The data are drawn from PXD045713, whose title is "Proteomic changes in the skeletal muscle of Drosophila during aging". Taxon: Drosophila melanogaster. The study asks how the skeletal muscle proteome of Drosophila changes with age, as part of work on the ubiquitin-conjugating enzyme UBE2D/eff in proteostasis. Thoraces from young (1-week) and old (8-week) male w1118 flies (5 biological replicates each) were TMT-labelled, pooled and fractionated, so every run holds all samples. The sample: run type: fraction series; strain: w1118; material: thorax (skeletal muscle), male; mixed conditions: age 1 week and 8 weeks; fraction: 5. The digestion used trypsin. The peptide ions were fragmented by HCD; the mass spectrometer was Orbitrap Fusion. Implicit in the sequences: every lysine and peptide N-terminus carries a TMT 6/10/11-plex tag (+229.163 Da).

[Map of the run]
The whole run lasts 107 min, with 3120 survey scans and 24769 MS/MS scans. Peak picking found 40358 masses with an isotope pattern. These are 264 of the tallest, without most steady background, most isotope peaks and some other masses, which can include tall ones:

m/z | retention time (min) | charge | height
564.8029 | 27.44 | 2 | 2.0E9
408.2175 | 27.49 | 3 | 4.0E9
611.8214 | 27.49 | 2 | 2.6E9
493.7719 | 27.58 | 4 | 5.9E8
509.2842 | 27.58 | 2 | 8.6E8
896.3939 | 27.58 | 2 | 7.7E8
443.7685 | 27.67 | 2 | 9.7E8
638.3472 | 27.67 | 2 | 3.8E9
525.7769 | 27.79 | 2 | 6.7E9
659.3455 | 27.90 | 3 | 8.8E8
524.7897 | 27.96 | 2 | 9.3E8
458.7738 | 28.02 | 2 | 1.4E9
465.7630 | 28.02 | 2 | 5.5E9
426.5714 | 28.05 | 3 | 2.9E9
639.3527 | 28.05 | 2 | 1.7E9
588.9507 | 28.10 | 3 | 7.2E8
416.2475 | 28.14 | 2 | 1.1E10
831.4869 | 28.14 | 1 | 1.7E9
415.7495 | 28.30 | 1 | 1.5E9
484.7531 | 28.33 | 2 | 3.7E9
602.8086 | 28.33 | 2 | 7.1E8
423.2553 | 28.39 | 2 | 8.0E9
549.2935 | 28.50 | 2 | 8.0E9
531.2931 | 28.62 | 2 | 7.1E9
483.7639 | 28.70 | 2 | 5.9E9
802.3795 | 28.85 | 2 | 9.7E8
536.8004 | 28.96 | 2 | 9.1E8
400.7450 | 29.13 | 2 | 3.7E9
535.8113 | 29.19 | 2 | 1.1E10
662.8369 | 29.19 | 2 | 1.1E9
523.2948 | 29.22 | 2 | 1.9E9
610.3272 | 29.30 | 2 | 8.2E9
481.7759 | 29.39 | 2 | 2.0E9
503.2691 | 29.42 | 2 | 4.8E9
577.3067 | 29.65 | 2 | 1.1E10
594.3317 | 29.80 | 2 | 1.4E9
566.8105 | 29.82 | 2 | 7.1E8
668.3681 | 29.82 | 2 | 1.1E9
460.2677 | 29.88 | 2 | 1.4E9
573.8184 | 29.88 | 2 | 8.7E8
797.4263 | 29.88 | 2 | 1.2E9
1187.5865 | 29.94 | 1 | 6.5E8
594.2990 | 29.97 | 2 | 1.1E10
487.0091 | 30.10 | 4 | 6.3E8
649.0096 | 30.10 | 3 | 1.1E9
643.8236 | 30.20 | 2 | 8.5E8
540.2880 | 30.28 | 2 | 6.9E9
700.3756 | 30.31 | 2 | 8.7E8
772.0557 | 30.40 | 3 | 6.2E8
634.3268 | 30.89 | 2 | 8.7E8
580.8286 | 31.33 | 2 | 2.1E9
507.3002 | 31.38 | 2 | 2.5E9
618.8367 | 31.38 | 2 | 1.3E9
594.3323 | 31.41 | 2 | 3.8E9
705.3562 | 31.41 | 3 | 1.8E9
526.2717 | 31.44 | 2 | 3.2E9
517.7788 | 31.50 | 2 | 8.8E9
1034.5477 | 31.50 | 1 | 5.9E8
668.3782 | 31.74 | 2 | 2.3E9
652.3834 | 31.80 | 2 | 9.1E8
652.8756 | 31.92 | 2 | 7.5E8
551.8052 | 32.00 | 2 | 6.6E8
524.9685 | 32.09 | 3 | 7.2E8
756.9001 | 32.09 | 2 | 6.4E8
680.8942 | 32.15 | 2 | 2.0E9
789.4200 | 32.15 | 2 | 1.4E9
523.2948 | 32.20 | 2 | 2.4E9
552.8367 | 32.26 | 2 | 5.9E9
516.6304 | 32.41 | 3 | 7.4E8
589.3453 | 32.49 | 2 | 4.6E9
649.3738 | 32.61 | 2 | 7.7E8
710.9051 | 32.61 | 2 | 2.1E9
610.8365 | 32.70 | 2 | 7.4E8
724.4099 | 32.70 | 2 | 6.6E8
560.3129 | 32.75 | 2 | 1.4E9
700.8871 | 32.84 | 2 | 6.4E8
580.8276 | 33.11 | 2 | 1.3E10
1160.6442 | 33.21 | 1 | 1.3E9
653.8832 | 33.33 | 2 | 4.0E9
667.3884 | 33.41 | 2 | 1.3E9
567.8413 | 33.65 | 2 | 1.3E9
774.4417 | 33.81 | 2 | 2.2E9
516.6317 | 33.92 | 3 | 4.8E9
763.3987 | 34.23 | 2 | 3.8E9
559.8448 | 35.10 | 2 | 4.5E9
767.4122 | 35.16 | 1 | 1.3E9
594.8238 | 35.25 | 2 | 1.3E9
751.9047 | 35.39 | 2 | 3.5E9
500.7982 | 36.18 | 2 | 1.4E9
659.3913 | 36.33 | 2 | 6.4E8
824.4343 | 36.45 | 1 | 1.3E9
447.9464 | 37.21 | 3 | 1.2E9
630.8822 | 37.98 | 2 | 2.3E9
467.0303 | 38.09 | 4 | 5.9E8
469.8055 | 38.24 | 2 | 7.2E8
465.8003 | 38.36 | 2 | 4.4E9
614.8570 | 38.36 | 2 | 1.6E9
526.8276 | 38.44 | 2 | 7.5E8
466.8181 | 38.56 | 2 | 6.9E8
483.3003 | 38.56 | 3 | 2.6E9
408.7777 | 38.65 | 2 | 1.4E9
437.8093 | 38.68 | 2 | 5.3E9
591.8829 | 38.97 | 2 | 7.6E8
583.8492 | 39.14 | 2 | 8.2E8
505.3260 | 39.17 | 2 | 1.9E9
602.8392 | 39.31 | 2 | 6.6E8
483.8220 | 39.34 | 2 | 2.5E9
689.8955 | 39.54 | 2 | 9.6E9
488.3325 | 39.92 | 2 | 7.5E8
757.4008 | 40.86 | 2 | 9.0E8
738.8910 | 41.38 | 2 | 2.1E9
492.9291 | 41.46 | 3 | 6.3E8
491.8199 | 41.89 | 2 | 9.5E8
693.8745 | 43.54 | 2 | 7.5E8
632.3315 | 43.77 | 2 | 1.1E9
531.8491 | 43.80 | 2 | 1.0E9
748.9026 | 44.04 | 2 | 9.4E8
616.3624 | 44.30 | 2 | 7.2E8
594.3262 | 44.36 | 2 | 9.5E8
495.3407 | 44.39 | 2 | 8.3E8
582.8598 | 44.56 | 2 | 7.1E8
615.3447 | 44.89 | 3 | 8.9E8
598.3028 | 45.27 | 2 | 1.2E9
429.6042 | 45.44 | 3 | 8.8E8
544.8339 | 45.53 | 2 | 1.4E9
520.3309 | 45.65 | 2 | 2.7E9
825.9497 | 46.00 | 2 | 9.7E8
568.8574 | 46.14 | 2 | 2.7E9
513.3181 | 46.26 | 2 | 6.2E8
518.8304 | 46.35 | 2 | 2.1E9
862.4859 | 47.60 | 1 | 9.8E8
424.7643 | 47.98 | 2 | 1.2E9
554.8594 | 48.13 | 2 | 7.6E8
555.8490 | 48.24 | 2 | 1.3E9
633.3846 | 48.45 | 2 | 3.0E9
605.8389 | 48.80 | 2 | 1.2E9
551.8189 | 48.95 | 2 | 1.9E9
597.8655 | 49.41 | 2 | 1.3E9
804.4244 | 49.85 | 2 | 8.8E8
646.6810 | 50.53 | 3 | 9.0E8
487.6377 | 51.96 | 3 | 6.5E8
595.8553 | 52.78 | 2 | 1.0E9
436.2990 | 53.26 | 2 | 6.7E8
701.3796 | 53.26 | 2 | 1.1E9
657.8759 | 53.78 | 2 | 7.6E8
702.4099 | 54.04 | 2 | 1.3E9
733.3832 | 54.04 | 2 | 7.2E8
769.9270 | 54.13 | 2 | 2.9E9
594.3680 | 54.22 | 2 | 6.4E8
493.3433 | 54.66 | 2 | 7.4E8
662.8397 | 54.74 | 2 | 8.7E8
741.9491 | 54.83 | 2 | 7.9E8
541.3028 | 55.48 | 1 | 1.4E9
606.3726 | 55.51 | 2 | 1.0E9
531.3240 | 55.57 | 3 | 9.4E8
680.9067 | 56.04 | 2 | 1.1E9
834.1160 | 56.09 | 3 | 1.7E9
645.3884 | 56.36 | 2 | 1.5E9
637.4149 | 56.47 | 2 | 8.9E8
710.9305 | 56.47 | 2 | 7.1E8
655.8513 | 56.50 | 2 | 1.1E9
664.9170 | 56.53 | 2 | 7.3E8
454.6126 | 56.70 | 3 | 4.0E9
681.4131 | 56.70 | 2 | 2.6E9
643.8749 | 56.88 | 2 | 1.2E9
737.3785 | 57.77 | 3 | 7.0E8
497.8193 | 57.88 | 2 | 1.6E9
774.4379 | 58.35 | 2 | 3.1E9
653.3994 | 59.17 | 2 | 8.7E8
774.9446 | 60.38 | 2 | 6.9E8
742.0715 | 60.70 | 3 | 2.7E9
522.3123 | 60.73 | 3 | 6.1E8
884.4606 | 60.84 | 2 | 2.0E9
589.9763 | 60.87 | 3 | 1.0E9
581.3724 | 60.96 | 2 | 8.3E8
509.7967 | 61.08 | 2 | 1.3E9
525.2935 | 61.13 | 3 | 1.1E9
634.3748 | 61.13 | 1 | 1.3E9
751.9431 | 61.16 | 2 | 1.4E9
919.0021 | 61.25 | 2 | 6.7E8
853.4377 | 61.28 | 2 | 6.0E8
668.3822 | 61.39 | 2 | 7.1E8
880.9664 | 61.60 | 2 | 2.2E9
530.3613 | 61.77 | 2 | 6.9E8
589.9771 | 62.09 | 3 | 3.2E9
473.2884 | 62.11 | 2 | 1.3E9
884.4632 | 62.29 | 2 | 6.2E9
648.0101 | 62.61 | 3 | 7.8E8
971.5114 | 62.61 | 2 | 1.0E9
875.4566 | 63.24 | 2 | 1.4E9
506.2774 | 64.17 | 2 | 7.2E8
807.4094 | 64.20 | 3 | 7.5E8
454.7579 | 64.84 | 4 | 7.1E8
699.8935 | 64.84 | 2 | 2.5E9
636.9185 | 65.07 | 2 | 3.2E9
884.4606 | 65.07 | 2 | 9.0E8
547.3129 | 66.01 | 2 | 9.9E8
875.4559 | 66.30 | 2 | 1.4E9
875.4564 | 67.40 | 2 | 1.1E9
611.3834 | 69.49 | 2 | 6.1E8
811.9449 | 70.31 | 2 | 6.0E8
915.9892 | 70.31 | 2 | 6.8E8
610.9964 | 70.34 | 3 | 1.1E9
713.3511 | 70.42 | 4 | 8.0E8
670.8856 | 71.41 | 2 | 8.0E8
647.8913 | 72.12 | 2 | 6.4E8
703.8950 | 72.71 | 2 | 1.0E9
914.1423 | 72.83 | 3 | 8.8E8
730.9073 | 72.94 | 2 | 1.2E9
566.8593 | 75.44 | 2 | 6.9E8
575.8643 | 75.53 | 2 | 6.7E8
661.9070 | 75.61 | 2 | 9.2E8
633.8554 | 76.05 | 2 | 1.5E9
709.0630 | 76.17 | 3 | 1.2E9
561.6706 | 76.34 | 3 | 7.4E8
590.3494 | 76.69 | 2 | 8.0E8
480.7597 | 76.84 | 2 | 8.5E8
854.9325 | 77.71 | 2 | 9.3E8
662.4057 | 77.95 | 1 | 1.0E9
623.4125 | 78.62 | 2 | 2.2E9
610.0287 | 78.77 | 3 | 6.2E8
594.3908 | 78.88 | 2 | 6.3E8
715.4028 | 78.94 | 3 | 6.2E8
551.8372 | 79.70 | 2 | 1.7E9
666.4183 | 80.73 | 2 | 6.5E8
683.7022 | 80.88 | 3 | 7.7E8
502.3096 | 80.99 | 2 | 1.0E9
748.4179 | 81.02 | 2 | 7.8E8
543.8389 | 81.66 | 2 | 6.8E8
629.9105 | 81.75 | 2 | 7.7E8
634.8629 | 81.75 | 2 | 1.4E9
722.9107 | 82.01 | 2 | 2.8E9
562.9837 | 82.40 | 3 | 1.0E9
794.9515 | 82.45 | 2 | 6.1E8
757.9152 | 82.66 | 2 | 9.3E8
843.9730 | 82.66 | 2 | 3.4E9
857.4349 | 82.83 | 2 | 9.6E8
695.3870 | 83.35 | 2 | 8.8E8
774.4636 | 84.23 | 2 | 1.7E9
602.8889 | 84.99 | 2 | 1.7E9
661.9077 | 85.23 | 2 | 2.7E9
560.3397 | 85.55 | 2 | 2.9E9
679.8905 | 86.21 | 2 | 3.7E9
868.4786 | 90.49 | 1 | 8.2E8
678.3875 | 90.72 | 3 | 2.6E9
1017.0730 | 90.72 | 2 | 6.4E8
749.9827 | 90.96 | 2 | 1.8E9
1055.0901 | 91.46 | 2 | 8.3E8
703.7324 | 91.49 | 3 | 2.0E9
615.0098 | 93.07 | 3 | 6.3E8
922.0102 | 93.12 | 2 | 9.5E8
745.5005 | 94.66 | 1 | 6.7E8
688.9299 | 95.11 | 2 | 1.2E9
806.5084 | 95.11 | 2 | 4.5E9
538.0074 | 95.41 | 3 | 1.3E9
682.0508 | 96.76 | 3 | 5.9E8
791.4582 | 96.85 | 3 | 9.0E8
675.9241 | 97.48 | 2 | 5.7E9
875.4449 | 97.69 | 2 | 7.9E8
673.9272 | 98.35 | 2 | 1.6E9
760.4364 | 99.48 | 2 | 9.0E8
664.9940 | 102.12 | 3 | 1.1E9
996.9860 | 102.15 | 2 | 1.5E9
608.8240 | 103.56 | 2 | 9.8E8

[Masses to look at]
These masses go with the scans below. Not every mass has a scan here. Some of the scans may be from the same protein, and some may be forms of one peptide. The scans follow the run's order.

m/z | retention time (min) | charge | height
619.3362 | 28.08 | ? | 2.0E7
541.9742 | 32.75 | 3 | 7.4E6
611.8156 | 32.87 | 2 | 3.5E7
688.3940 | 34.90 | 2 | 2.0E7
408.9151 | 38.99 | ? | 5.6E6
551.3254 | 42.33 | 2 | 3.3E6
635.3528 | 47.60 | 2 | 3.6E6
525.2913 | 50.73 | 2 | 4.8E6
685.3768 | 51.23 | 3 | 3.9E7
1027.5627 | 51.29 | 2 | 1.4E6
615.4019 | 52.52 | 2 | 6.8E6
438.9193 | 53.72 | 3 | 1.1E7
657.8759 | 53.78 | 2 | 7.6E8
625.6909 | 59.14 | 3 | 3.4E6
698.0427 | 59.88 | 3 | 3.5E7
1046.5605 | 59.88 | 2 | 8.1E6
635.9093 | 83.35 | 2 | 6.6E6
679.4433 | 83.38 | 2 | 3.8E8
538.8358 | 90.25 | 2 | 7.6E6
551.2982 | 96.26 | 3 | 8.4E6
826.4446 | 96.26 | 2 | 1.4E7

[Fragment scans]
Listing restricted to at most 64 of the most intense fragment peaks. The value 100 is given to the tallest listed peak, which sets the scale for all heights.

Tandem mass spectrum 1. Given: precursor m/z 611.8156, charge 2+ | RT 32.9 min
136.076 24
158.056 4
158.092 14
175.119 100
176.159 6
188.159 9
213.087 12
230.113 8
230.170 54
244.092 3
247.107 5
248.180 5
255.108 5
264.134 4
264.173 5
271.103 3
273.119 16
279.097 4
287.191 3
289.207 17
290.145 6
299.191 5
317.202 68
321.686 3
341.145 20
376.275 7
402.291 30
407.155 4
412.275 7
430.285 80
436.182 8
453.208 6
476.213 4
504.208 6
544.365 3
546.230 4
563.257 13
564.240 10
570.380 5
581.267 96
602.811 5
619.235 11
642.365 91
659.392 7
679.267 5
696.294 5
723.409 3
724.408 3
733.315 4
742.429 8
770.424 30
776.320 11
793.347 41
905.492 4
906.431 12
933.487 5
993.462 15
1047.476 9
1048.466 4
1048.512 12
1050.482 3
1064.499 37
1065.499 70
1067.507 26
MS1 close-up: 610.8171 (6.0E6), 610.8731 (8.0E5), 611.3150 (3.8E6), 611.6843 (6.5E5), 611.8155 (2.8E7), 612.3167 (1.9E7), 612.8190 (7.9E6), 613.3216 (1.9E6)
Fragment assignments:
136.076	imm(Y)
158.092	y1-NH3
175.119	y1
213.087	internal-PD
230.170	cleaved tag
244.092	internal-DQ
273.119	y2-NH3
279.097	internal-YD
289.207	a1
290.145	y2
317.202	b1
341.145	internal-PDQ
402.291	a2
407.155	internal-DQY
412.275	b2-H2O
430.285	b2
436.182	y3-NH3
453.208	y3
504.208	internal-PDQY
563.257	y4-H2O
564.240	y4-NH3
581.267	y4
602.811	precursor-H2O^2+
619.235	internal-PDQYD
642.365	b4
679.267	y5-NH3
696.294	y5
742.429	a5
770.424	b5
776.320	y6-NH3
793.347	y6
905.492	a6
906.431	y7
933.487	b6
1048.512	b7
Interpretation: SLPDQYDR
Confidence in the match: 99%
Source protein: Uricase (Uro, P16163)

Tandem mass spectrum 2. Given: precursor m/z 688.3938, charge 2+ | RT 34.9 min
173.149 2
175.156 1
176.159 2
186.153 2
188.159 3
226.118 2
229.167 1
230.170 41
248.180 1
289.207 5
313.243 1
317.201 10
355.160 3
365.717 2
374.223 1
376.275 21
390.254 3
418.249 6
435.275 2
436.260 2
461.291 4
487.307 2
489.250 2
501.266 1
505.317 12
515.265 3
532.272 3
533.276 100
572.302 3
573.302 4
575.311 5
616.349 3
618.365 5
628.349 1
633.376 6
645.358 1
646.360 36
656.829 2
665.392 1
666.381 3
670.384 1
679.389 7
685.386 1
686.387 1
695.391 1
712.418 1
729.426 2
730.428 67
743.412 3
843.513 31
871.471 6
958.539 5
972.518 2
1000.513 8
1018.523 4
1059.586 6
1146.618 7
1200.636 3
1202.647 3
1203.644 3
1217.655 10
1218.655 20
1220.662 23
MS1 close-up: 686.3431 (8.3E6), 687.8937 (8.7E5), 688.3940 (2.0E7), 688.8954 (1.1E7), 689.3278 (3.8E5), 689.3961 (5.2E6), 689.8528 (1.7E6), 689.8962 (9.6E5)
Fragment assignments:
226.118	internal-PQ
230.170	cleaved tag
289.207	a1
317.201	b1
355.160	internal-PQE
365.717	y4^2+
376.275	y1
390.254	a2
418.249	b2
487.307	y2-H2O
505.317	y2
515.265	b3-H2O
533.276	b3
616.349	y3-NH3
618.365	a4
628.349	b4-H2O
633.376	y3
646.360	b4
679.389	precursor-H2O^2+
712.418	y4-H2O
730.428	y4
743.412	b5
843.513	y5
871.471	b6
958.539	y6
972.518	a7
1000.513	b7
1059.586	y7
Interpretation: STDLPQEK
Confidence in the match: 99%
Source protein: UDP-glucuronosyltransferase (Ugt301D1, Q9VJ81)

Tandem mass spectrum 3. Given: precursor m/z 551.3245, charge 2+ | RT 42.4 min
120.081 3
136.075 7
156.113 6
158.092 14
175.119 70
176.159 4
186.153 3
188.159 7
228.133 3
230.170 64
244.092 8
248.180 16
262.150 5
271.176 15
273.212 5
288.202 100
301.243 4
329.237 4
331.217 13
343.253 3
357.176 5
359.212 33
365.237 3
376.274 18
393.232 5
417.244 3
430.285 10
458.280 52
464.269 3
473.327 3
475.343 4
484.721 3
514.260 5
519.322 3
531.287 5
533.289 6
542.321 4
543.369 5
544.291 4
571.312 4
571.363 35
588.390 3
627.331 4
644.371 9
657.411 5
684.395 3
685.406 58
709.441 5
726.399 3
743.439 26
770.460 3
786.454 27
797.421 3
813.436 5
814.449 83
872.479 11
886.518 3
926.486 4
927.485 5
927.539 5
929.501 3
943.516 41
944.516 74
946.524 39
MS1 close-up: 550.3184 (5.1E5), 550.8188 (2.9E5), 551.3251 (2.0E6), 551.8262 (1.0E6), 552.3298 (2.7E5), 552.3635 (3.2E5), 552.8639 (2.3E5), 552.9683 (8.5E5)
Fragment assignments:
158.092	y1-NH3
175.119	y1
228.133	internal-IN
230.170	cleaved tag
244.092	internal-NE
271.176	y2-NH3
288.202	y2
357.176	internal-INE
417.244	y3
430.285	a2
458.280	b2
514.260	y4-NH3
531.287	y4
542.321	precursor-H2O^2+
543.369	a3
571.363	b3
644.371	y5
657.411	a4
685.406	b4
786.454	a5
797.421	b5-NH3
814.449	b5
927.539	b6
Interpretation: DLINELR
Confidence in the match: 95%
Source protein: Nuclear pore complex protein Nup88 (mbo, Q9GYU8)

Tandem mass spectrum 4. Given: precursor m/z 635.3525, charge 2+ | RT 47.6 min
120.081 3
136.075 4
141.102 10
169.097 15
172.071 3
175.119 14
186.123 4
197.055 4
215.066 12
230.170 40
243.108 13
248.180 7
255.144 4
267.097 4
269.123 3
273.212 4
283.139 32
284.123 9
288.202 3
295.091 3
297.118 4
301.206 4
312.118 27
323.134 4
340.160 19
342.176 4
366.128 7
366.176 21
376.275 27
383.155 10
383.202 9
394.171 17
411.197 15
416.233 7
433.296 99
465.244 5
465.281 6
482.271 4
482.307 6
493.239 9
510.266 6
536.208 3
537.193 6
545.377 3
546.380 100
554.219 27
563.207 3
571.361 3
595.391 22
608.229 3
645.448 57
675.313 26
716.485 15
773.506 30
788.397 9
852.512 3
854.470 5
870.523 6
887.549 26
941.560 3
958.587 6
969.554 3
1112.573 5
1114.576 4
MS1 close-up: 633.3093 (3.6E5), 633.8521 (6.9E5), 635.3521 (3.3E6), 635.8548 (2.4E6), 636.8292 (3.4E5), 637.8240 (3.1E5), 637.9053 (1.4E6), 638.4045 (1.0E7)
Fragment assignments:
175.119	y1
230.170	cleaved tag
273.212	a1
288.202	y2
301.206	b1
416.233	b2
465.281	y4-NH3
482.307	y4
595.391	y5
675.313	b5
788.397	b6
854.470	y8
Interpretation: ADGSDLPPLR
Confidence in the match: 90%
Source protein: Dilute class unconventional myosin, isoform C (didum, A1Z6Z8)

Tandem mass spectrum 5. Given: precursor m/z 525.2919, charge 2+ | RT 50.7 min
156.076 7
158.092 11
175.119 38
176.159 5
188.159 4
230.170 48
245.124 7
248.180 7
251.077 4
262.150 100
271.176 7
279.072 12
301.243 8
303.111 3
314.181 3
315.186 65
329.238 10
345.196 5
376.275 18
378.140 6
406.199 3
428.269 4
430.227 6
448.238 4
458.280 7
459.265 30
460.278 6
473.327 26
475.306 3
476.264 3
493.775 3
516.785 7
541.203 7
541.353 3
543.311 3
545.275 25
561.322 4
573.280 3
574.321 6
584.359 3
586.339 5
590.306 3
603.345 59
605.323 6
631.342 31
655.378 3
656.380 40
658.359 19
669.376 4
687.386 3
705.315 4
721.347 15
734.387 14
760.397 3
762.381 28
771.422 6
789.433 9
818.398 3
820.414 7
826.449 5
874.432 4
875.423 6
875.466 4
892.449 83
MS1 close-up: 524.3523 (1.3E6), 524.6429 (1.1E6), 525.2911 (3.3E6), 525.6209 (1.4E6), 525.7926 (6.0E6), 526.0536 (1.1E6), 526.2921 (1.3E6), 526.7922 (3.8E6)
Fragment assignments:
158.092	y1-NH3
175.119	y1
230.170	cleaved tag
271.176	y2-NH3
301.243	a1
303.111	internal-MNG
329.238	b1
460.278	b2
476.264	y4
573.280	y5-NH3
574.321	b3
590.306	y5
603.345	a4
631.342	b4
721.347	y6
734.387	a5
762.381	b5
875.466	b6
Interpretation: VMNGMLR
Confidence in the match: 99%
Source protein: Accessory gland-specific peptide 26Ab (Acp26Ab, P10334)

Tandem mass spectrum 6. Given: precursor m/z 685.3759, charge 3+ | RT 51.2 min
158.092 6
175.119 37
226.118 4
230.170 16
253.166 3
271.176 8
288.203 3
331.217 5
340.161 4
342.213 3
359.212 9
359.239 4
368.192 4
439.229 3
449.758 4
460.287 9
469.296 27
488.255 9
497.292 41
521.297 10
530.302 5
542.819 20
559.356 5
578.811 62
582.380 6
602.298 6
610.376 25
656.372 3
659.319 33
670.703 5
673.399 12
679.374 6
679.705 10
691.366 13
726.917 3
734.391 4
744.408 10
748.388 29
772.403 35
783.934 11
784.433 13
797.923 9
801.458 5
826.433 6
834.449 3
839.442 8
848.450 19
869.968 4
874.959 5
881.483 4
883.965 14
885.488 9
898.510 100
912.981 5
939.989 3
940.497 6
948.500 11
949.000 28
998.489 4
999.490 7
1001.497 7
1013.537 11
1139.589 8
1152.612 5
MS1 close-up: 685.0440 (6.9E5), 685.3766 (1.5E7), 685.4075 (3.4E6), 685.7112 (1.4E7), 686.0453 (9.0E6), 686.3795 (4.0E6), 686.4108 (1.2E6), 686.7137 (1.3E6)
Fragment assignments:
158.092	y1-NH3
175.119	y1
226.118	internal-PQ
230.170	cleaved tag
271.176	y2-NH3
288.203	y2
331.217	a1
340.161	internal-PQN
342.213	y3-NH3
359.212	b1
359.239	y3
439.229	internal-PQNV
449.758	y8^2+
460.287	y4
488.255	b2
521.297	b7^2+
559.356	y5
578.811	b8^2+
602.298	b3
656.372	y6-NH3
659.319	b4
673.399	y6
679.374	precursor-H2O^3+
679.705	precursor-NH3^3+
691.366	b10^2+
726.917	y13^2+
744.408	a5
748.388	b11^2+
772.403	b5
783.934	y14^2+
784.433	y7-NH3
797.923	b12^2+
801.458	y7
839.442	b13-H2O^2+
848.450	b13^2+
874.959	b14-H2O^2+
881.483	y8-NH3
883.965	b14^2+
885.488	b6
898.510	y8
1013.537	y9
1139.589	b8-NH3
1152.612	y10-NH3
Interpretation: EENGLIRDPQNVTALR
Confidence in the match: 99%
Source protein: Protein phosphatase PP2A 55 kDa regulatory subunit (tws, P36872)

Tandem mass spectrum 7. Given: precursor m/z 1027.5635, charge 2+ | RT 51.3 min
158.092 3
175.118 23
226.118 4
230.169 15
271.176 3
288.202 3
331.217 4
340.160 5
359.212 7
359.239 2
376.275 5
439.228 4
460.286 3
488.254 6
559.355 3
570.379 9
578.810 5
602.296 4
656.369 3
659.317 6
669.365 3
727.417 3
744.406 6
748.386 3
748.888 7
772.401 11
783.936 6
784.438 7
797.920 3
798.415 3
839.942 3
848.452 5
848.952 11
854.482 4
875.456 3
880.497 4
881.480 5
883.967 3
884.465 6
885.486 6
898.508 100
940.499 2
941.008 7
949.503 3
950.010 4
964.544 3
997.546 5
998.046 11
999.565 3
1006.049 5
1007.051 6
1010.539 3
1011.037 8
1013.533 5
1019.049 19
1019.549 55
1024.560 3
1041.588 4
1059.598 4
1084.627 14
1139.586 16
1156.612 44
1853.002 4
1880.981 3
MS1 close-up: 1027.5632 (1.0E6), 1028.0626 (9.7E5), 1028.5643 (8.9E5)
Same neutral mass as scan 6, in a different charge state and at about the same time. The peaks in common include scan 6's y1, y2, y3, y4, y5, y8, y9 and y14^2+.
Fragment assignments:
158.092	y1-NH3
175.118	y1
226.118	internal-PQ
230.169	cleaved tag
271.176	y2-NH3
288.202	y2
331.217	a1
340.160	internal-PQN
359.212	b1
359.239	y3
439.228	internal-PQNV
460.286	y4
488.254	b2
559.355	y5
578.810	b8^2+
602.296	b3
656.369	y6-NH3
659.317	b4
744.406	a5
748.386	b11^2+
772.401	b5
783.936	y14^2+
784.438	y14^2+ isotope
797.920	b12^2+
798.415	b12^2+ isotope
848.452	b13^2+
875.456	b14-NH3^2+
880.497	y8-H2O
881.480	y8-NH3
883.967	b14^2+
884.465	b14^2+ isotope
885.486	b6
898.508	y8
940.499	b15^2+
1013.533	y9
1019.049	precursor-NH3^2+
1024.560	b7-NH3
1041.588	b7
1139.586	b8-NH3
1156.612	b8
Interpretation: EENGLIRDPQNVTALR
Confidence in the match: 99%
Source protein: Protein phosphatase PP2A 55 kDa regulatory subunit (tws, P36872)

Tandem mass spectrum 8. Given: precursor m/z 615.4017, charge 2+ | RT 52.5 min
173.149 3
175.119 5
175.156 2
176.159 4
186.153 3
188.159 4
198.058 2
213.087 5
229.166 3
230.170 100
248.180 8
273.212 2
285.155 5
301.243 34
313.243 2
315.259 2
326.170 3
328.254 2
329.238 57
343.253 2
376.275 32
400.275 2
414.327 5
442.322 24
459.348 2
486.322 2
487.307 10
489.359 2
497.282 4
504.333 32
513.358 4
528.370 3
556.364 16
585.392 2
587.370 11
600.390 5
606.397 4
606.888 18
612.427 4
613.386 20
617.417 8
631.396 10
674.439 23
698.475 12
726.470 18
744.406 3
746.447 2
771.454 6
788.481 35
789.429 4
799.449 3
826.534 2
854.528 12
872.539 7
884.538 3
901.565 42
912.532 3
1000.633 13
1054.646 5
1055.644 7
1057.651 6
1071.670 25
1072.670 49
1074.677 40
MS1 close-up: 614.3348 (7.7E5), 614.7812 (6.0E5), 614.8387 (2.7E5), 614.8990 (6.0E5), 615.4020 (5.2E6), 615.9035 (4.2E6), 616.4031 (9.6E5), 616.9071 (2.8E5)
Fragment assignments:
230.170	cleaved tag
285.155	internal-ING
301.243	a1
329.238	b1
376.275	y1
414.327	a2
442.322	b2
486.322	y2-H2O
487.307	y2-NH3
504.333	y2
528.370	a3
556.364	b3
585.392	a4
600.390	y3-NH3
606.397	precursor-H2O^2+
606.888	precursor-NH3^2+
613.386	b4
617.417	y3
674.439	y4
698.475	a5
726.470	b5
771.454	y5-NH3
788.481	y5
826.534	a6
854.528	b6
884.538	y6-NH3
901.565	y6
Interpretation: VINGIQK
Confidence in the match: 99%
Source protein: Dilute class unconventional myosin, isoform C (didum, A1Z6Z8)

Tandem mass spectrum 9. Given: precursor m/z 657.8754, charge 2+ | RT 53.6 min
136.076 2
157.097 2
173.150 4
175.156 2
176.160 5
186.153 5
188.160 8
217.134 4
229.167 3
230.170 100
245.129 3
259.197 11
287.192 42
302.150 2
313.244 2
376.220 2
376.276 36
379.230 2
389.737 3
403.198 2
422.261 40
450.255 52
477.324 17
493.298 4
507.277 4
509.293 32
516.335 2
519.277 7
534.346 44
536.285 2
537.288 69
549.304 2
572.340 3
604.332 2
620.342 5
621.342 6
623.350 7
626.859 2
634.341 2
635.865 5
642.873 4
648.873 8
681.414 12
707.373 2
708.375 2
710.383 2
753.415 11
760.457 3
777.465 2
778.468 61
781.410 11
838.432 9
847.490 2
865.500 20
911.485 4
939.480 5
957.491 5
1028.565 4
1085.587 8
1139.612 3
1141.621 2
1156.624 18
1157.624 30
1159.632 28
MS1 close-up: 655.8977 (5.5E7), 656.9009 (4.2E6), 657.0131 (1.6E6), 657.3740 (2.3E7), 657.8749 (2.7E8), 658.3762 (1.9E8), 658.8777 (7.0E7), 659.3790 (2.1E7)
Fragment assignments:
136.076	imm(Y)
217.134	internal-PF-CO
230.170	cleaved tag
245.129	internal-PF
259.197	a1
287.192	b1
302.150	internal-PFG
376.276	y1
389.737	y5^2+
403.198	internal-PFGT
422.261	a2
450.255	b2
477.324	y2
509.293	a3
516.335	y3-H2O
519.277	b3-H2O
534.346	y3
537.288	b3
634.341	b4
648.873	precursor-H2O^2+
681.414	y4
753.415	a5
760.457	y5-H2O
778.468	y5
781.410	b5
838.432	b6
847.490	y6-H2O
865.500	y6
911.485	a7
939.480	b7
1028.565	y7
Interpretation: GYSPFGTK
Confidence in the match: 99%
Source protein: Probable NADH dehydrogenase [ubiquinone] iron-sulfur protein 7, mitochondrial (ND-20, Q9VXK7)

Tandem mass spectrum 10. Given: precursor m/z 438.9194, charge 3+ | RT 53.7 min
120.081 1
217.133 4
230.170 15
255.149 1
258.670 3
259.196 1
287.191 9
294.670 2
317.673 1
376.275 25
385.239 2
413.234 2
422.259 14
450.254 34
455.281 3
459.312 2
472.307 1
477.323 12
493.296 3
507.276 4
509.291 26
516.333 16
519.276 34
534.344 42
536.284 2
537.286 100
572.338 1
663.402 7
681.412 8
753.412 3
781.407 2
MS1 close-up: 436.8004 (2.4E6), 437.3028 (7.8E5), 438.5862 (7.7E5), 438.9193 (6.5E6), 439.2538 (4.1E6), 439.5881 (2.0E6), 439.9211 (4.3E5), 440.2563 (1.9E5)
Same neutral mass as scan 9, at another charge and at about the same time. The peaks in common include that scan's b1, b2, b3, b5, y1, y2, y3 and y4.
Fragment assignments:
120.081	imm(F)
230.170	cleaved tag
258.670	y3-H2O^2+
259.196	a1
287.191	b1
376.275	y1
422.259	a2
450.254	b2
459.312	y2-H2O
477.323	y2
509.291	a3
516.333	y3-H2O
519.276	b3-H2O
534.344	y3
537.286	b3
663.402	y4-H2O
681.412	y4
753.412	a5
781.407	b5
Interpretation: GYSPFGTK
Confidence in the match: 99%
Source protein: Probable NADH dehydrogenase [ubiquinone] iron-sulfur protein 7, mitochondrial (ND-20, Q9VXK7)

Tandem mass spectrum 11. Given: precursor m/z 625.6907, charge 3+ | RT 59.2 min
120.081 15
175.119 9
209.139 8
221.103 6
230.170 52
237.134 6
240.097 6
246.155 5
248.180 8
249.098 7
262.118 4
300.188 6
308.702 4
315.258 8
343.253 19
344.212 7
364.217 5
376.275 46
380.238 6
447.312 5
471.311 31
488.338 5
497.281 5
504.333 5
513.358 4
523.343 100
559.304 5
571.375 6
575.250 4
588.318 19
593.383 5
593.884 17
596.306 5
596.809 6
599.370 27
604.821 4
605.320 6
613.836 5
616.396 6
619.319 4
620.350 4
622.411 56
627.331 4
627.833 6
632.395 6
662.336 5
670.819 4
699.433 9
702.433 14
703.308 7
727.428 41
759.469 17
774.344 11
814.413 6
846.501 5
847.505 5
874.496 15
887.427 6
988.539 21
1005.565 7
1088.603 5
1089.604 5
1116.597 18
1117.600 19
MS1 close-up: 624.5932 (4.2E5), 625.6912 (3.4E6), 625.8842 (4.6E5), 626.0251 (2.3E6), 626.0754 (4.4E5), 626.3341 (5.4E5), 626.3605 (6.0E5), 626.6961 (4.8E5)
Fragment assignments:
120.081	imm(F)
209.139	internal-HV-CO
230.170	cleaved tag
237.134	internal-HV
262.118	internal-FN
315.258	a1
343.253	b1
376.275	y1
380.238	y4^2+
471.311	b2
523.343	y2
571.375	a3
599.370	b3
622.411	y3
627.331	b8^2+
627.833	b8^2+ isotope
699.433	a4
727.428	b4
759.469	y4
846.501	a5
874.496	b5
988.539	b6
1088.603	a7
1089.604	a7 isotope
1116.597	b7
1117.600	b7 isotope
Interpretation: LQQQFNQHVFK
Confidence in the match: 99%
Source protein: Dilute class unconventional myosin, isoform C (didum, A1Z6Z8)

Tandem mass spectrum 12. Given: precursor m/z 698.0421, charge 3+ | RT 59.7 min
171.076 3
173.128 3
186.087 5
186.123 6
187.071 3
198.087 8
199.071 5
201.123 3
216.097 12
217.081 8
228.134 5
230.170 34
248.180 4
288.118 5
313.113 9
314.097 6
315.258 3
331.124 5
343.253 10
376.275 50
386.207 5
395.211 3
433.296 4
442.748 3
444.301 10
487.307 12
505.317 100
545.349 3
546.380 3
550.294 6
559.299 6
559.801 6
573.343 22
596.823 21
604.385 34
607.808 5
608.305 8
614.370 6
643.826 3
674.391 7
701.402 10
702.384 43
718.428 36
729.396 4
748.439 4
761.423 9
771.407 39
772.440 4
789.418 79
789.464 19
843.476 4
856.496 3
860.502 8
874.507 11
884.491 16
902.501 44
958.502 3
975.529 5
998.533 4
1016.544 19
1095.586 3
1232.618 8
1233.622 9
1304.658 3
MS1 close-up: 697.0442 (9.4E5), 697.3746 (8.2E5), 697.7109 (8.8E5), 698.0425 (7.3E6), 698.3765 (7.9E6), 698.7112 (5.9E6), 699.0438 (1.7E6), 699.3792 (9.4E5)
Fragment assignments:
173.128	internal-SL-CO
186.087	internal-AN
187.071	internal-DA
198.087	internal-NT-H2O
199.071	internal-ES-H2O
201.123	internal-SL
216.097	internal-NT
217.081	internal-ES
228.134	internal-LN
230.170	cleaved tag
288.118	internal-TDA
313.113	internal-NTD-H2O
315.258	a1
331.124	internal-NTD
343.253	b1
376.275	y1
444.301	b2
487.307	y2-H2O
505.317	y2
545.349	a3
573.343	b3
604.385	y3
674.391	a4
701.402	y4-NH3
702.384	b4
718.428	y4
761.423	a5
771.407	b5-H2O
772.440	y5-NH3
789.418	b5
789.464	y5
843.476	y6-NH3
860.502	y6
874.507	a6
884.491	b6-H2O
902.501	b6
958.502	y7-NH3
975.529	y7
998.533	b7-H2O
1016.544	b7
1232.618	b9
1233.622	b9 isotope
Interpretation: LTEESLNTDAANVEK
Confidence in the match: 99%
Source protein: HDC05827 (Dmel\CG34228, Q6IGN6)

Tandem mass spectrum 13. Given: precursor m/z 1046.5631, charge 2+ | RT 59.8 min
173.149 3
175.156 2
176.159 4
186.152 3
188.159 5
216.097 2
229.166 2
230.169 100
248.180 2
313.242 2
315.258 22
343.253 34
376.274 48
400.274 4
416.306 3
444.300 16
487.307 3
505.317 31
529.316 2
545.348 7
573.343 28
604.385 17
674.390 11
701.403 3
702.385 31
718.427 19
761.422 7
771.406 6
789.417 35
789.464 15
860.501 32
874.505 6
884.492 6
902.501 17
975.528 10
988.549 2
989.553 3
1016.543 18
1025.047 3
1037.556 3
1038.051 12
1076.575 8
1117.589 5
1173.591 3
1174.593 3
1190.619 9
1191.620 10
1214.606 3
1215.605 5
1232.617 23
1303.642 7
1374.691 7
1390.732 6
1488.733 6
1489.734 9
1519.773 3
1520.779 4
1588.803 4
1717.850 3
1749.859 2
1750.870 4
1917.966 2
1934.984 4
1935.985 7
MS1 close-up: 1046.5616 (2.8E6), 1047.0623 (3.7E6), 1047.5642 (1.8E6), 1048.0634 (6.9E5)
The same neutral mass as scan 12, at another charge and at about the same time. Recurring here: that scan's b9, y1, y2, y3, y4, y5, y6 and y7.
Fragment assignments:
216.097	internal-NT
230.169	cleaved tag
315.258	a1
343.253	b1
376.274	y1
416.306	a2
444.300	b2
487.307	y2-H2O
505.317	y2
545.348	a3
573.343	b3
604.385	y3
674.390	a4
701.403	y4-NH3
702.385	b4
718.427	y4
761.422	a5
771.406	b5-H2O
789.417	b5
789.464	y5
860.501	y6
874.505	a6
884.492	b6-H2O
902.501	b6
975.528	y7
988.549	a7
989.553	a7 isotope
1016.543	b7
1037.556	precursor-H2O^2+
1038.051	precursor-NH3^2+
1076.575	y8
1117.589	b8
1173.591	y9-NH3
1174.593	y9-NH3 isotope
1190.619	y9
1191.620	y9 isotope
1214.606	b9-H2O
1215.605	b9-H2O isotope
1232.617	b9
1303.642	b10
1374.691	b11
1390.732	y11
1488.733	b12
1489.734	b12 isotope
1519.773	y12
1520.779	y12 isotope
1749.859	y14
1750.870	y14 isotope
Interpretation: LTEESLNTDAANVEK
Confidence in the match: 99%
Source protein: HDC05827 (Dmel\CG34228, Q6IGN6)

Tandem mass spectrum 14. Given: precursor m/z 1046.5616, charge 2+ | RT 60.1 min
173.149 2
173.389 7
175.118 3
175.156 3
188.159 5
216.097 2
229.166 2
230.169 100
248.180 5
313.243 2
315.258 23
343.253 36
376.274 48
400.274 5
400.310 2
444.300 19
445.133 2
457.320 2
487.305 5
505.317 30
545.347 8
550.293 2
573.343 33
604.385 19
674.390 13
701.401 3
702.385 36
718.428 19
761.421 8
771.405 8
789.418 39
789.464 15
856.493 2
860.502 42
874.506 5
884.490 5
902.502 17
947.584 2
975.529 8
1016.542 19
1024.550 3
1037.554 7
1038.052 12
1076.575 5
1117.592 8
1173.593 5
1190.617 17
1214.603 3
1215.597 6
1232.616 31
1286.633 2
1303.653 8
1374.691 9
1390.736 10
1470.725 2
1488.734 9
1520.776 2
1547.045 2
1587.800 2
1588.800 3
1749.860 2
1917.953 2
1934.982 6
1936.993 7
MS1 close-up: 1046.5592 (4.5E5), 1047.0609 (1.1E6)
The same precursor as scan 13 and at about the same time. Recurring here: that scan's y4, y5, y6, y7, y8, y9, y11 and y14.
Fragment assignments:
216.097	internal-NT
230.169	cleaved tag
315.258	a1
343.253	b1
376.274	y1
444.300	b2
487.305	y2-H2O
505.317	y2
545.347	a3
573.343	b3
604.385	y3
674.390	a4
701.401	y4-NH3
702.385	b4
718.428	y4
761.421	a5
771.405	b5-H2O
789.418	b5
789.464	y5
860.502	y6
874.506	a6
884.490	b6-H2O
902.502	b6
975.529	y7
1016.542	b7
1037.554	precursor-H2O^2+
1038.052	precursor-NH3^2+
1076.575	y8
1117.592	b8
1173.593	y9-NH3
1190.617	y9
1214.603	b9-H2O
1215.597	b9-NH3
1232.616	b9
1286.633	b10-NH3
1303.653	b10
1374.691	b11
1390.736	y11
1470.725	b12-H2O
1488.734	b12
1587.800	b13
1588.800	b13 isotope
1749.860	y14
Interpretation: LTEESLNTDAANVEK
Confidence in the match: 99%
Source protein: HDC05827 (Dmel\CG34228, Q6IGN6)

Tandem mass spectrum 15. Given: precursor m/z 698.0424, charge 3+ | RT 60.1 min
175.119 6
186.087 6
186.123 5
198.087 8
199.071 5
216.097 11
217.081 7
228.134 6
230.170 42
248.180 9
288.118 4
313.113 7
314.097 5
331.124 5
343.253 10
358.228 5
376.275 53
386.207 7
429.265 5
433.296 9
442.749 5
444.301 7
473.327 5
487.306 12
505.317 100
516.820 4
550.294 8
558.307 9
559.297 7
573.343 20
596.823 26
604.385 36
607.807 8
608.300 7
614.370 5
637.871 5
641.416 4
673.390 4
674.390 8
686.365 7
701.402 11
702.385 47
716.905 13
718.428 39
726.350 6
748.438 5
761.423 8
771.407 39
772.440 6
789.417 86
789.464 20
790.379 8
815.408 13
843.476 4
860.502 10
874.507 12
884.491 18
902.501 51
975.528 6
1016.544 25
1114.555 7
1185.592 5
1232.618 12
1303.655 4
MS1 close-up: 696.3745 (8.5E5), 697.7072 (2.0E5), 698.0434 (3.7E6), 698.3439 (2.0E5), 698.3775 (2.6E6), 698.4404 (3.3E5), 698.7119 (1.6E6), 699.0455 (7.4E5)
The same precursor as scan 12 and at about the same time. Recurring here: scan 12's b9, y1, y2, y3, y4, y5, y6 and y7.
Fragment assignments:
186.087	internal-AN
198.087	internal-NT-H2O
199.071	internal-ES-H2O
216.097	internal-NT
217.081	internal-ES
228.134	internal-LN
230.170	cleaved tag
288.118	internal-TDA
313.113	internal-NTD-H2O
331.124	internal-NTD
343.253	b1
376.275	y1
444.301	b2
487.306	y2-H2O
505.317	y2
573.343	b3
604.385	y3
674.390	a4
701.402	y4-NH3
702.385	b4
718.428	y4
761.423	a5
771.407	b5-H2O
772.440	y5-NH3
789.417	b5
789.464	y5
843.476	y6-NH3
860.502	y6
874.507	a6
884.491	b6-H2O
902.501	b6
975.528	y7
1016.544	b7
1232.618	b9
1303.655	b10
Interpretation: LTEESLNTDAANVEK
Confidence in the match: 99%
Source protein: HDC05827 (Dmel\CG34228, Q6IGN6)

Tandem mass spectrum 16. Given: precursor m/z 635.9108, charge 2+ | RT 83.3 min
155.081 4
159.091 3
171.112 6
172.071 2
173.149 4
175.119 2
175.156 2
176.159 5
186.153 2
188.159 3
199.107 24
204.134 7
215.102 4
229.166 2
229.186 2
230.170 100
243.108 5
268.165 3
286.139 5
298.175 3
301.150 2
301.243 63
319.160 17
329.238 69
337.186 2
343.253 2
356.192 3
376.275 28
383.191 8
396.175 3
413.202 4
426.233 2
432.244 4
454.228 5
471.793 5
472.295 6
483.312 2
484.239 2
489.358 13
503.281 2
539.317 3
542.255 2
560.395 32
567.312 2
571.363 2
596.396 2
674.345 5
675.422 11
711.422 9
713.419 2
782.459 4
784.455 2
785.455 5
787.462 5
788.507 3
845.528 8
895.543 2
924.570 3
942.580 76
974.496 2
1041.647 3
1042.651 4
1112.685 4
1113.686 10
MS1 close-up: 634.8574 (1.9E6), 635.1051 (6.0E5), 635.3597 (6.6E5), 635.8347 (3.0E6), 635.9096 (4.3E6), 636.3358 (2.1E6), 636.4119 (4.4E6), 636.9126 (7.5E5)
Fragment assignments:
155.081	internal-PG
171.112	internal-GL
230.170	cleaved tag
268.165	internal-PGL
286.139	internal-GLD
301.243	a1
329.238	b1
376.275	y1
383.191	internal-PGLD
454.228	internal-PGLDA
471.793	y7^2+
472.295	y7^2+ isotope
483.312	b3
489.358	y2
560.395	y3
567.312	internal-PGLDAL
596.396	b4
675.422	y4
711.422	b5
782.459	b6
788.507	y5
845.528	y6
895.543	b7
924.570	y7-H2O
942.580	y7
Interpretation: VPGLDALK
Confidence in the match: 99%
Source protein: Exocyst complex component 1 (Sec3, Q9VVG4)

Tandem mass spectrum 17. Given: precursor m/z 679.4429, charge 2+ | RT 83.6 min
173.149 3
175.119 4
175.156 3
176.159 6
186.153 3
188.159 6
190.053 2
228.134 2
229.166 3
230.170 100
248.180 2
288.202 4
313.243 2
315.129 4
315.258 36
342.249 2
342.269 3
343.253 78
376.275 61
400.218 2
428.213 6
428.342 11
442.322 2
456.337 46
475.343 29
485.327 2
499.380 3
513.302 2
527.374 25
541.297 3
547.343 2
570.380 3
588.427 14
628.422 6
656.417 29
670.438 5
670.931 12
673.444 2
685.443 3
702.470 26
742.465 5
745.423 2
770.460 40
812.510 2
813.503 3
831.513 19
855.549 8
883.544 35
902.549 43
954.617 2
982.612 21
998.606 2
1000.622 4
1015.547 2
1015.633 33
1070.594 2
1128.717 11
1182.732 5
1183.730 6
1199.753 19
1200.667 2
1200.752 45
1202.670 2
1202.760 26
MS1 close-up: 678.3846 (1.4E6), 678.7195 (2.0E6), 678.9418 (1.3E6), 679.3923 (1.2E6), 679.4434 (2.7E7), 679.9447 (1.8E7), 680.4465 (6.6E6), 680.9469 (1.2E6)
Fragment assignments:
228.134	internal-NL
230.170	cleaved tag
315.129	internal-AEN
315.258	a1
343.253	b1
376.275	y1
428.213	internal-IAEN
428.342	a2
456.337	b2
475.343	y2
499.380	a3
527.374	b3
588.427	y3
628.422	a4
656.417	b4
670.438	precursor-H2O^2+
670.931	precursor-NH3^2+
685.443	y4-NH3
702.470	y4
742.465	a5
770.460	b5
813.503	y5-H2O
831.513	y5
855.549	a6
883.544	b6
902.549	y6
954.617	a7
982.612	b7
998.606	y7-NH3
1015.633	y7
Interpretation: LIAENLVK
Confidence in the match: 99%
Source protein: GM14349p (anon-WO0153538.36, Q9VAC1)

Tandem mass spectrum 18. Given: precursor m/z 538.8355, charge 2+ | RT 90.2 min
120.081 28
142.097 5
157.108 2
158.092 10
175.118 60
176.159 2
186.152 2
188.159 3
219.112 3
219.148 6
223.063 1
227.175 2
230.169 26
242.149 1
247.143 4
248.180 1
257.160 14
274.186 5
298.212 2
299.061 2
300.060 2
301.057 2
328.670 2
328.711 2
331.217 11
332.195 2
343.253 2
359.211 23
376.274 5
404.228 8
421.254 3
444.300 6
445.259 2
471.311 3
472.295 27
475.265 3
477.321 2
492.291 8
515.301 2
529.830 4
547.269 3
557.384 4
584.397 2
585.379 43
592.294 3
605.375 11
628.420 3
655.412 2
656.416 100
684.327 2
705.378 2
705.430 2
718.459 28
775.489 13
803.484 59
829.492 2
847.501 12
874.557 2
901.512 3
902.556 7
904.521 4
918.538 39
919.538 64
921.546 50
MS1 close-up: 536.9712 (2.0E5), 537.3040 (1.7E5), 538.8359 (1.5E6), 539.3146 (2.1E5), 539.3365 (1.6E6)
Fragment assignments:
120.081	imm(F)
157.108	y1-H2O
158.092	y1-NH3
175.118	y1
219.112	internal-AF
219.148	internal-FV-CO
227.175	internal-LL
230.169	cleaved tag
247.143	internal-FV
257.160	y2-NH3
274.186	y2
298.212	internal-LLA
331.217	a1
332.195	internal-LAF
359.211	b1
404.228	y3-NH3
421.254	y3
444.300	a2
472.295	b2
475.265	y4-NH3
492.291	y4
529.830	precursor-H2O^2+
557.384	a3
585.379	b3
605.375	y5
628.420	a4
656.416	b4
718.459	y6
775.489	a5
803.484	b5
874.557	a6
902.556	b6
Interpretation: ELLAFVR
Confidence in the match: 80%
Other candidates: EILAFVR (prob. 20%)
These differ only by I and L, which have the same mass.
Source protein: Actin-histidine N-methyltransferase (Setd3, Q9W3U1) (or a close relative)

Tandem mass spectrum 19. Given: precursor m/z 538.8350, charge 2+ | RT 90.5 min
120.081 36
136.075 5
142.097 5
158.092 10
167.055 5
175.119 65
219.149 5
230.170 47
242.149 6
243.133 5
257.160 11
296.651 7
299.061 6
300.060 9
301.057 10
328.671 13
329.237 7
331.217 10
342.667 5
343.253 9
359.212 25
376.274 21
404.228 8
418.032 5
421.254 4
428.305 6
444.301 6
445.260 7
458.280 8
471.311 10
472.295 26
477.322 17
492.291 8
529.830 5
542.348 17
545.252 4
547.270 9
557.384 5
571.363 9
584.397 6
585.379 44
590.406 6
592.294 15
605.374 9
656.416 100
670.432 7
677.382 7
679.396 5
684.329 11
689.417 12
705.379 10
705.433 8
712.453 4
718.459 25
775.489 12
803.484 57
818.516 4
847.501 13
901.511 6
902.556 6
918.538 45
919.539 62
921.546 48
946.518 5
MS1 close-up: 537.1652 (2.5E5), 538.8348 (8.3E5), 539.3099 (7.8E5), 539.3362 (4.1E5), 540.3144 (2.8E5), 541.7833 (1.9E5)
Fragment assignments:
120.081	imm(F)
158.092	y1-NH3
175.119	y1
230.170	cleaved tag
257.160	y2-NH3
331.217	a1
359.212	b1
404.228	y3-NH3
421.254	y3
444.301	a2
472.295	b2
492.291	y4
529.830	precursor-H2O^2+
557.384	a3
585.379	b3
605.374	y5
656.416	b4
718.459	y6
775.489	a5
803.484	b5
902.556	b6
Interpretation: ELLAFVR
Confidence in the match: 80%
Other candidates: EILAFVR (prob. 20%)
These differ only by I and L, which have the same mass.
Source protein: Actin-histidine N-methyltransferase (Setd3, Q9W3U1) (or a close relative)

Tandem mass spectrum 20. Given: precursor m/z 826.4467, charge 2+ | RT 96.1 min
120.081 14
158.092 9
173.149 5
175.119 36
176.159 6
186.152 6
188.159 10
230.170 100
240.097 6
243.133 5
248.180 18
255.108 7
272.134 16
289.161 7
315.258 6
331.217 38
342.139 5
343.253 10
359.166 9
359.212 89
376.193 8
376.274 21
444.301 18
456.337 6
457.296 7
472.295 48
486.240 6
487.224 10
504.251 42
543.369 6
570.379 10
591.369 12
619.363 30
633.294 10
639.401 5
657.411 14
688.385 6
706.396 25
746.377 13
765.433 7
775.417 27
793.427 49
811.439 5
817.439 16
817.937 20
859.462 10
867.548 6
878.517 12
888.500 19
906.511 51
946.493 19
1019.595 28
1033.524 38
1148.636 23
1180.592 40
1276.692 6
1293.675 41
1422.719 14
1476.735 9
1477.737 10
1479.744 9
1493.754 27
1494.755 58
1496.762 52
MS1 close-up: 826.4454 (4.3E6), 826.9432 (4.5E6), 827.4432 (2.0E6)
Fragment assignments:
120.081	imm(F)
158.092	y1-NH3
175.119	y1
230.170	cleaved tag
243.133	internal-LE
272.134	y2-NH3
289.161	y2
331.217	a1
359.166	y3-NH3
359.212	b1
376.193	y3
444.301	a2
472.295	b2
486.240	y4-H2O
487.224	y4-NH3
504.251	y4
591.369	a3
619.363	b3
633.294	y5
688.385	b4-H2O
706.396	b4
746.377	y6
765.433	a5
775.417	b5-H2O
793.427	b5
817.439	precursor-H2O^2+
817.937	precursor-NH3^2+
859.462	y7
878.517	a6
888.500	b6-H2O
906.511	b6
946.493	y8
1019.595	b7
1033.524	y9
1148.636	b8
1180.592	y10
1276.692	b9
1293.675	y11
Interpretation: ELFSSLLEQSNR
Confidence in the match: 99%
Source protein: CHK domain ov2 (CHKov2, Q9VBS0)

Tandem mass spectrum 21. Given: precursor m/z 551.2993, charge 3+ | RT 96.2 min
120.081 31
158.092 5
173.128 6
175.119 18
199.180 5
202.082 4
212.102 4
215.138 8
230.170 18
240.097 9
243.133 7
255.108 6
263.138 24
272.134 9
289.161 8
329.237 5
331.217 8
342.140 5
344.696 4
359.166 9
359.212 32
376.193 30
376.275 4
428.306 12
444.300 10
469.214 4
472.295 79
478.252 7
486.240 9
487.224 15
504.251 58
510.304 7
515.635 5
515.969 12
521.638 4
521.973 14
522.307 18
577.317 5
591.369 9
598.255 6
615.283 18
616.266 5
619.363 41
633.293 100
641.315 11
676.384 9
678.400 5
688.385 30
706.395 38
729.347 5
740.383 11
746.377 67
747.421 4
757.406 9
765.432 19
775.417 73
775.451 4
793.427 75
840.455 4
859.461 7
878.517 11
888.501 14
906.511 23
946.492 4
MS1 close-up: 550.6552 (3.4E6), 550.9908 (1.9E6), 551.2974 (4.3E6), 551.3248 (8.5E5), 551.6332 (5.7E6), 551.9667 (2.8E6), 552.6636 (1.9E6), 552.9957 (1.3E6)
The same neutral mass as scan 20, at another charge and at about the same time. Shared peaks include scan 20's y1, y2, y3, y4, y5, y6, y7 and y8.
Fragment assignments:
120.081	imm(F)
158.092	y1-NH3
175.119	y1
202.082	internal-SN
215.138	internal-LE-CO
230.170	cleaved tag
243.133	internal-LE
272.134	y2-NH3
289.161	y2
331.217	a1
359.166	y3-NH3
359.212	b1
376.193	y3
444.300	a2
472.295	b2
486.240	y4-H2O
487.224	y4-NH3
504.251	y4
591.369	a3
615.283	y5-H2O
616.266	y5-NH3
619.363	b3
633.293	y5
678.400	a4
688.385	b4-H2O
706.395	b4
729.347	y6-NH3
746.377	y6
765.432	a5
775.417	b5-H2O
793.427	b5
859.461	y7
878.517	a6
888.501	b6-H2O
906.511	b6
946.492	y8
Interpretation: ELFSSLLEQSNR
Confidence in the match: 99%
Source protein: CHK domain ov2 (CHKov2, Q9VBS0)

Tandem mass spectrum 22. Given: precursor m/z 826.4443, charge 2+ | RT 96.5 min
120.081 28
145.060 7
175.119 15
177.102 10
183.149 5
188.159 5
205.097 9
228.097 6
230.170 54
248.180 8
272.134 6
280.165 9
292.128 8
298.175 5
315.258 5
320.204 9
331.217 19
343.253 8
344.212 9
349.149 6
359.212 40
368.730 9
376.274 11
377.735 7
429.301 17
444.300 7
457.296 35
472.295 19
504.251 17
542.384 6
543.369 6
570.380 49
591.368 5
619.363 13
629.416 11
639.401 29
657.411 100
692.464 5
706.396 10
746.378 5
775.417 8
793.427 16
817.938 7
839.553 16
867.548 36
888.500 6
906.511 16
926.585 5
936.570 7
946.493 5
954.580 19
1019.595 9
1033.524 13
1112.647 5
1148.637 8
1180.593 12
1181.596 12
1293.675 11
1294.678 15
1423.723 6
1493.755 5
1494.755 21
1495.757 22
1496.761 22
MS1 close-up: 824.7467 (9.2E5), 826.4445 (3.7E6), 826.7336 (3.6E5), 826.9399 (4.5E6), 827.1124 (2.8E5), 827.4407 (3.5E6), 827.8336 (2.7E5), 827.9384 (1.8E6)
The same neutral mass as scan 21, in a different charge state and at about the same time. The peaks in common include that scan's b3, b4, b5, b6, y1, y4, y6 and y8.
Fragment assignments:
120.081	imm(F)
175.119	y1
230.170	cleaved tag
272.134	y2-NH3
331.217	a1
359.212	b1
444.300	a2
472.295	b2
504.251	y4
591.368	a3
619.363	b3
706.396	b4
746.378	y6
775.417	b5-H2O
793.427	b5
817.938	precursor-NH3^2+
888.500	b6-H2O
906.511	b6
946.493	y8
1019.595	b7
1033.524	y9
1148.637	b8
1180.593	y10
1181.596	y10 isotope
1293.675	y11
1294.678	y11 isotope
Interpretation: ELFSSLLEQSNR
Confidence in the match: 99%
Source protein: CHK domain ov2 (CHKov2, Q9VBS0)

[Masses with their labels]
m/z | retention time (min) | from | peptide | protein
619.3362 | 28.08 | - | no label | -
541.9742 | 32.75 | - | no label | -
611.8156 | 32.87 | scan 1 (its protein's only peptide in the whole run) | SLPDQYDR | Uro (rests on one peptide)
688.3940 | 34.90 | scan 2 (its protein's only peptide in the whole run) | STDLPQEK | Ugt301D1 (rests on one peptide)
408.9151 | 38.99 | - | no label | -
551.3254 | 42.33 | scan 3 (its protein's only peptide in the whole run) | DLINELR | mbo (rests on one peptide)
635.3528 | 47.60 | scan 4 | ADGSDLPPLR | didum
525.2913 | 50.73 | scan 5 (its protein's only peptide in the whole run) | VMNGMLR | Acp26Ab (rests on one peptide)
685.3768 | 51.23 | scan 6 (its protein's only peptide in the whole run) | EENGLIRDPQNVTALR | tws (rests on one peptide)
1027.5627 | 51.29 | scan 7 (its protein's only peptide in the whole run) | EENGLIRDPQNVTALR | tws (rests on one peptide)
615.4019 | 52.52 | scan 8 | VINGIQK | didum
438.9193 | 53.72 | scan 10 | GYSPFGTK | ND-20
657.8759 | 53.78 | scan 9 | GYSPFGTK | ND-20
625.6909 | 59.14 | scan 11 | LQQQFNQHVFK | didum
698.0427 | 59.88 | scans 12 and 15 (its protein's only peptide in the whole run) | LTEESLNTDAANVEK | HDC05827 (Q6IGN6) (rests on one peptide)
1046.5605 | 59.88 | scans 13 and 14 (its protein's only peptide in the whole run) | LTEESLNTDAANVEK | HDC05827 (Q6IGN6) (rests on one peptide)
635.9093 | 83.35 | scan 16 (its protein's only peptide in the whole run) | VPGLDALK | Sec3 (rests on one peptide)
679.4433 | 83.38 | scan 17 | LIAENLVK | GM14349p (Q9VAC1)
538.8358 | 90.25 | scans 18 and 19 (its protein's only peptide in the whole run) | ELLAFVR (I or L uncertain) | Setd3 (or a close relative) (rests on one peptide)
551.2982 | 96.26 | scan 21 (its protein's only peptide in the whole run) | ELFSSLLEQSNR | CHKov2 (rests on one peptide)
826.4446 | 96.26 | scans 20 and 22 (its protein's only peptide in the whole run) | ELFSSLLEQSNR | CHKov2 (rests on one peptide)

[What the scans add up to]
- Scans 4, 8 and 11: 3 peptides of Dilute class unconventional myosin, isoform C (didum, A1Z6Z8). These scans cover residues 55-64, 471-481 and 808-814 of its 1800 residues.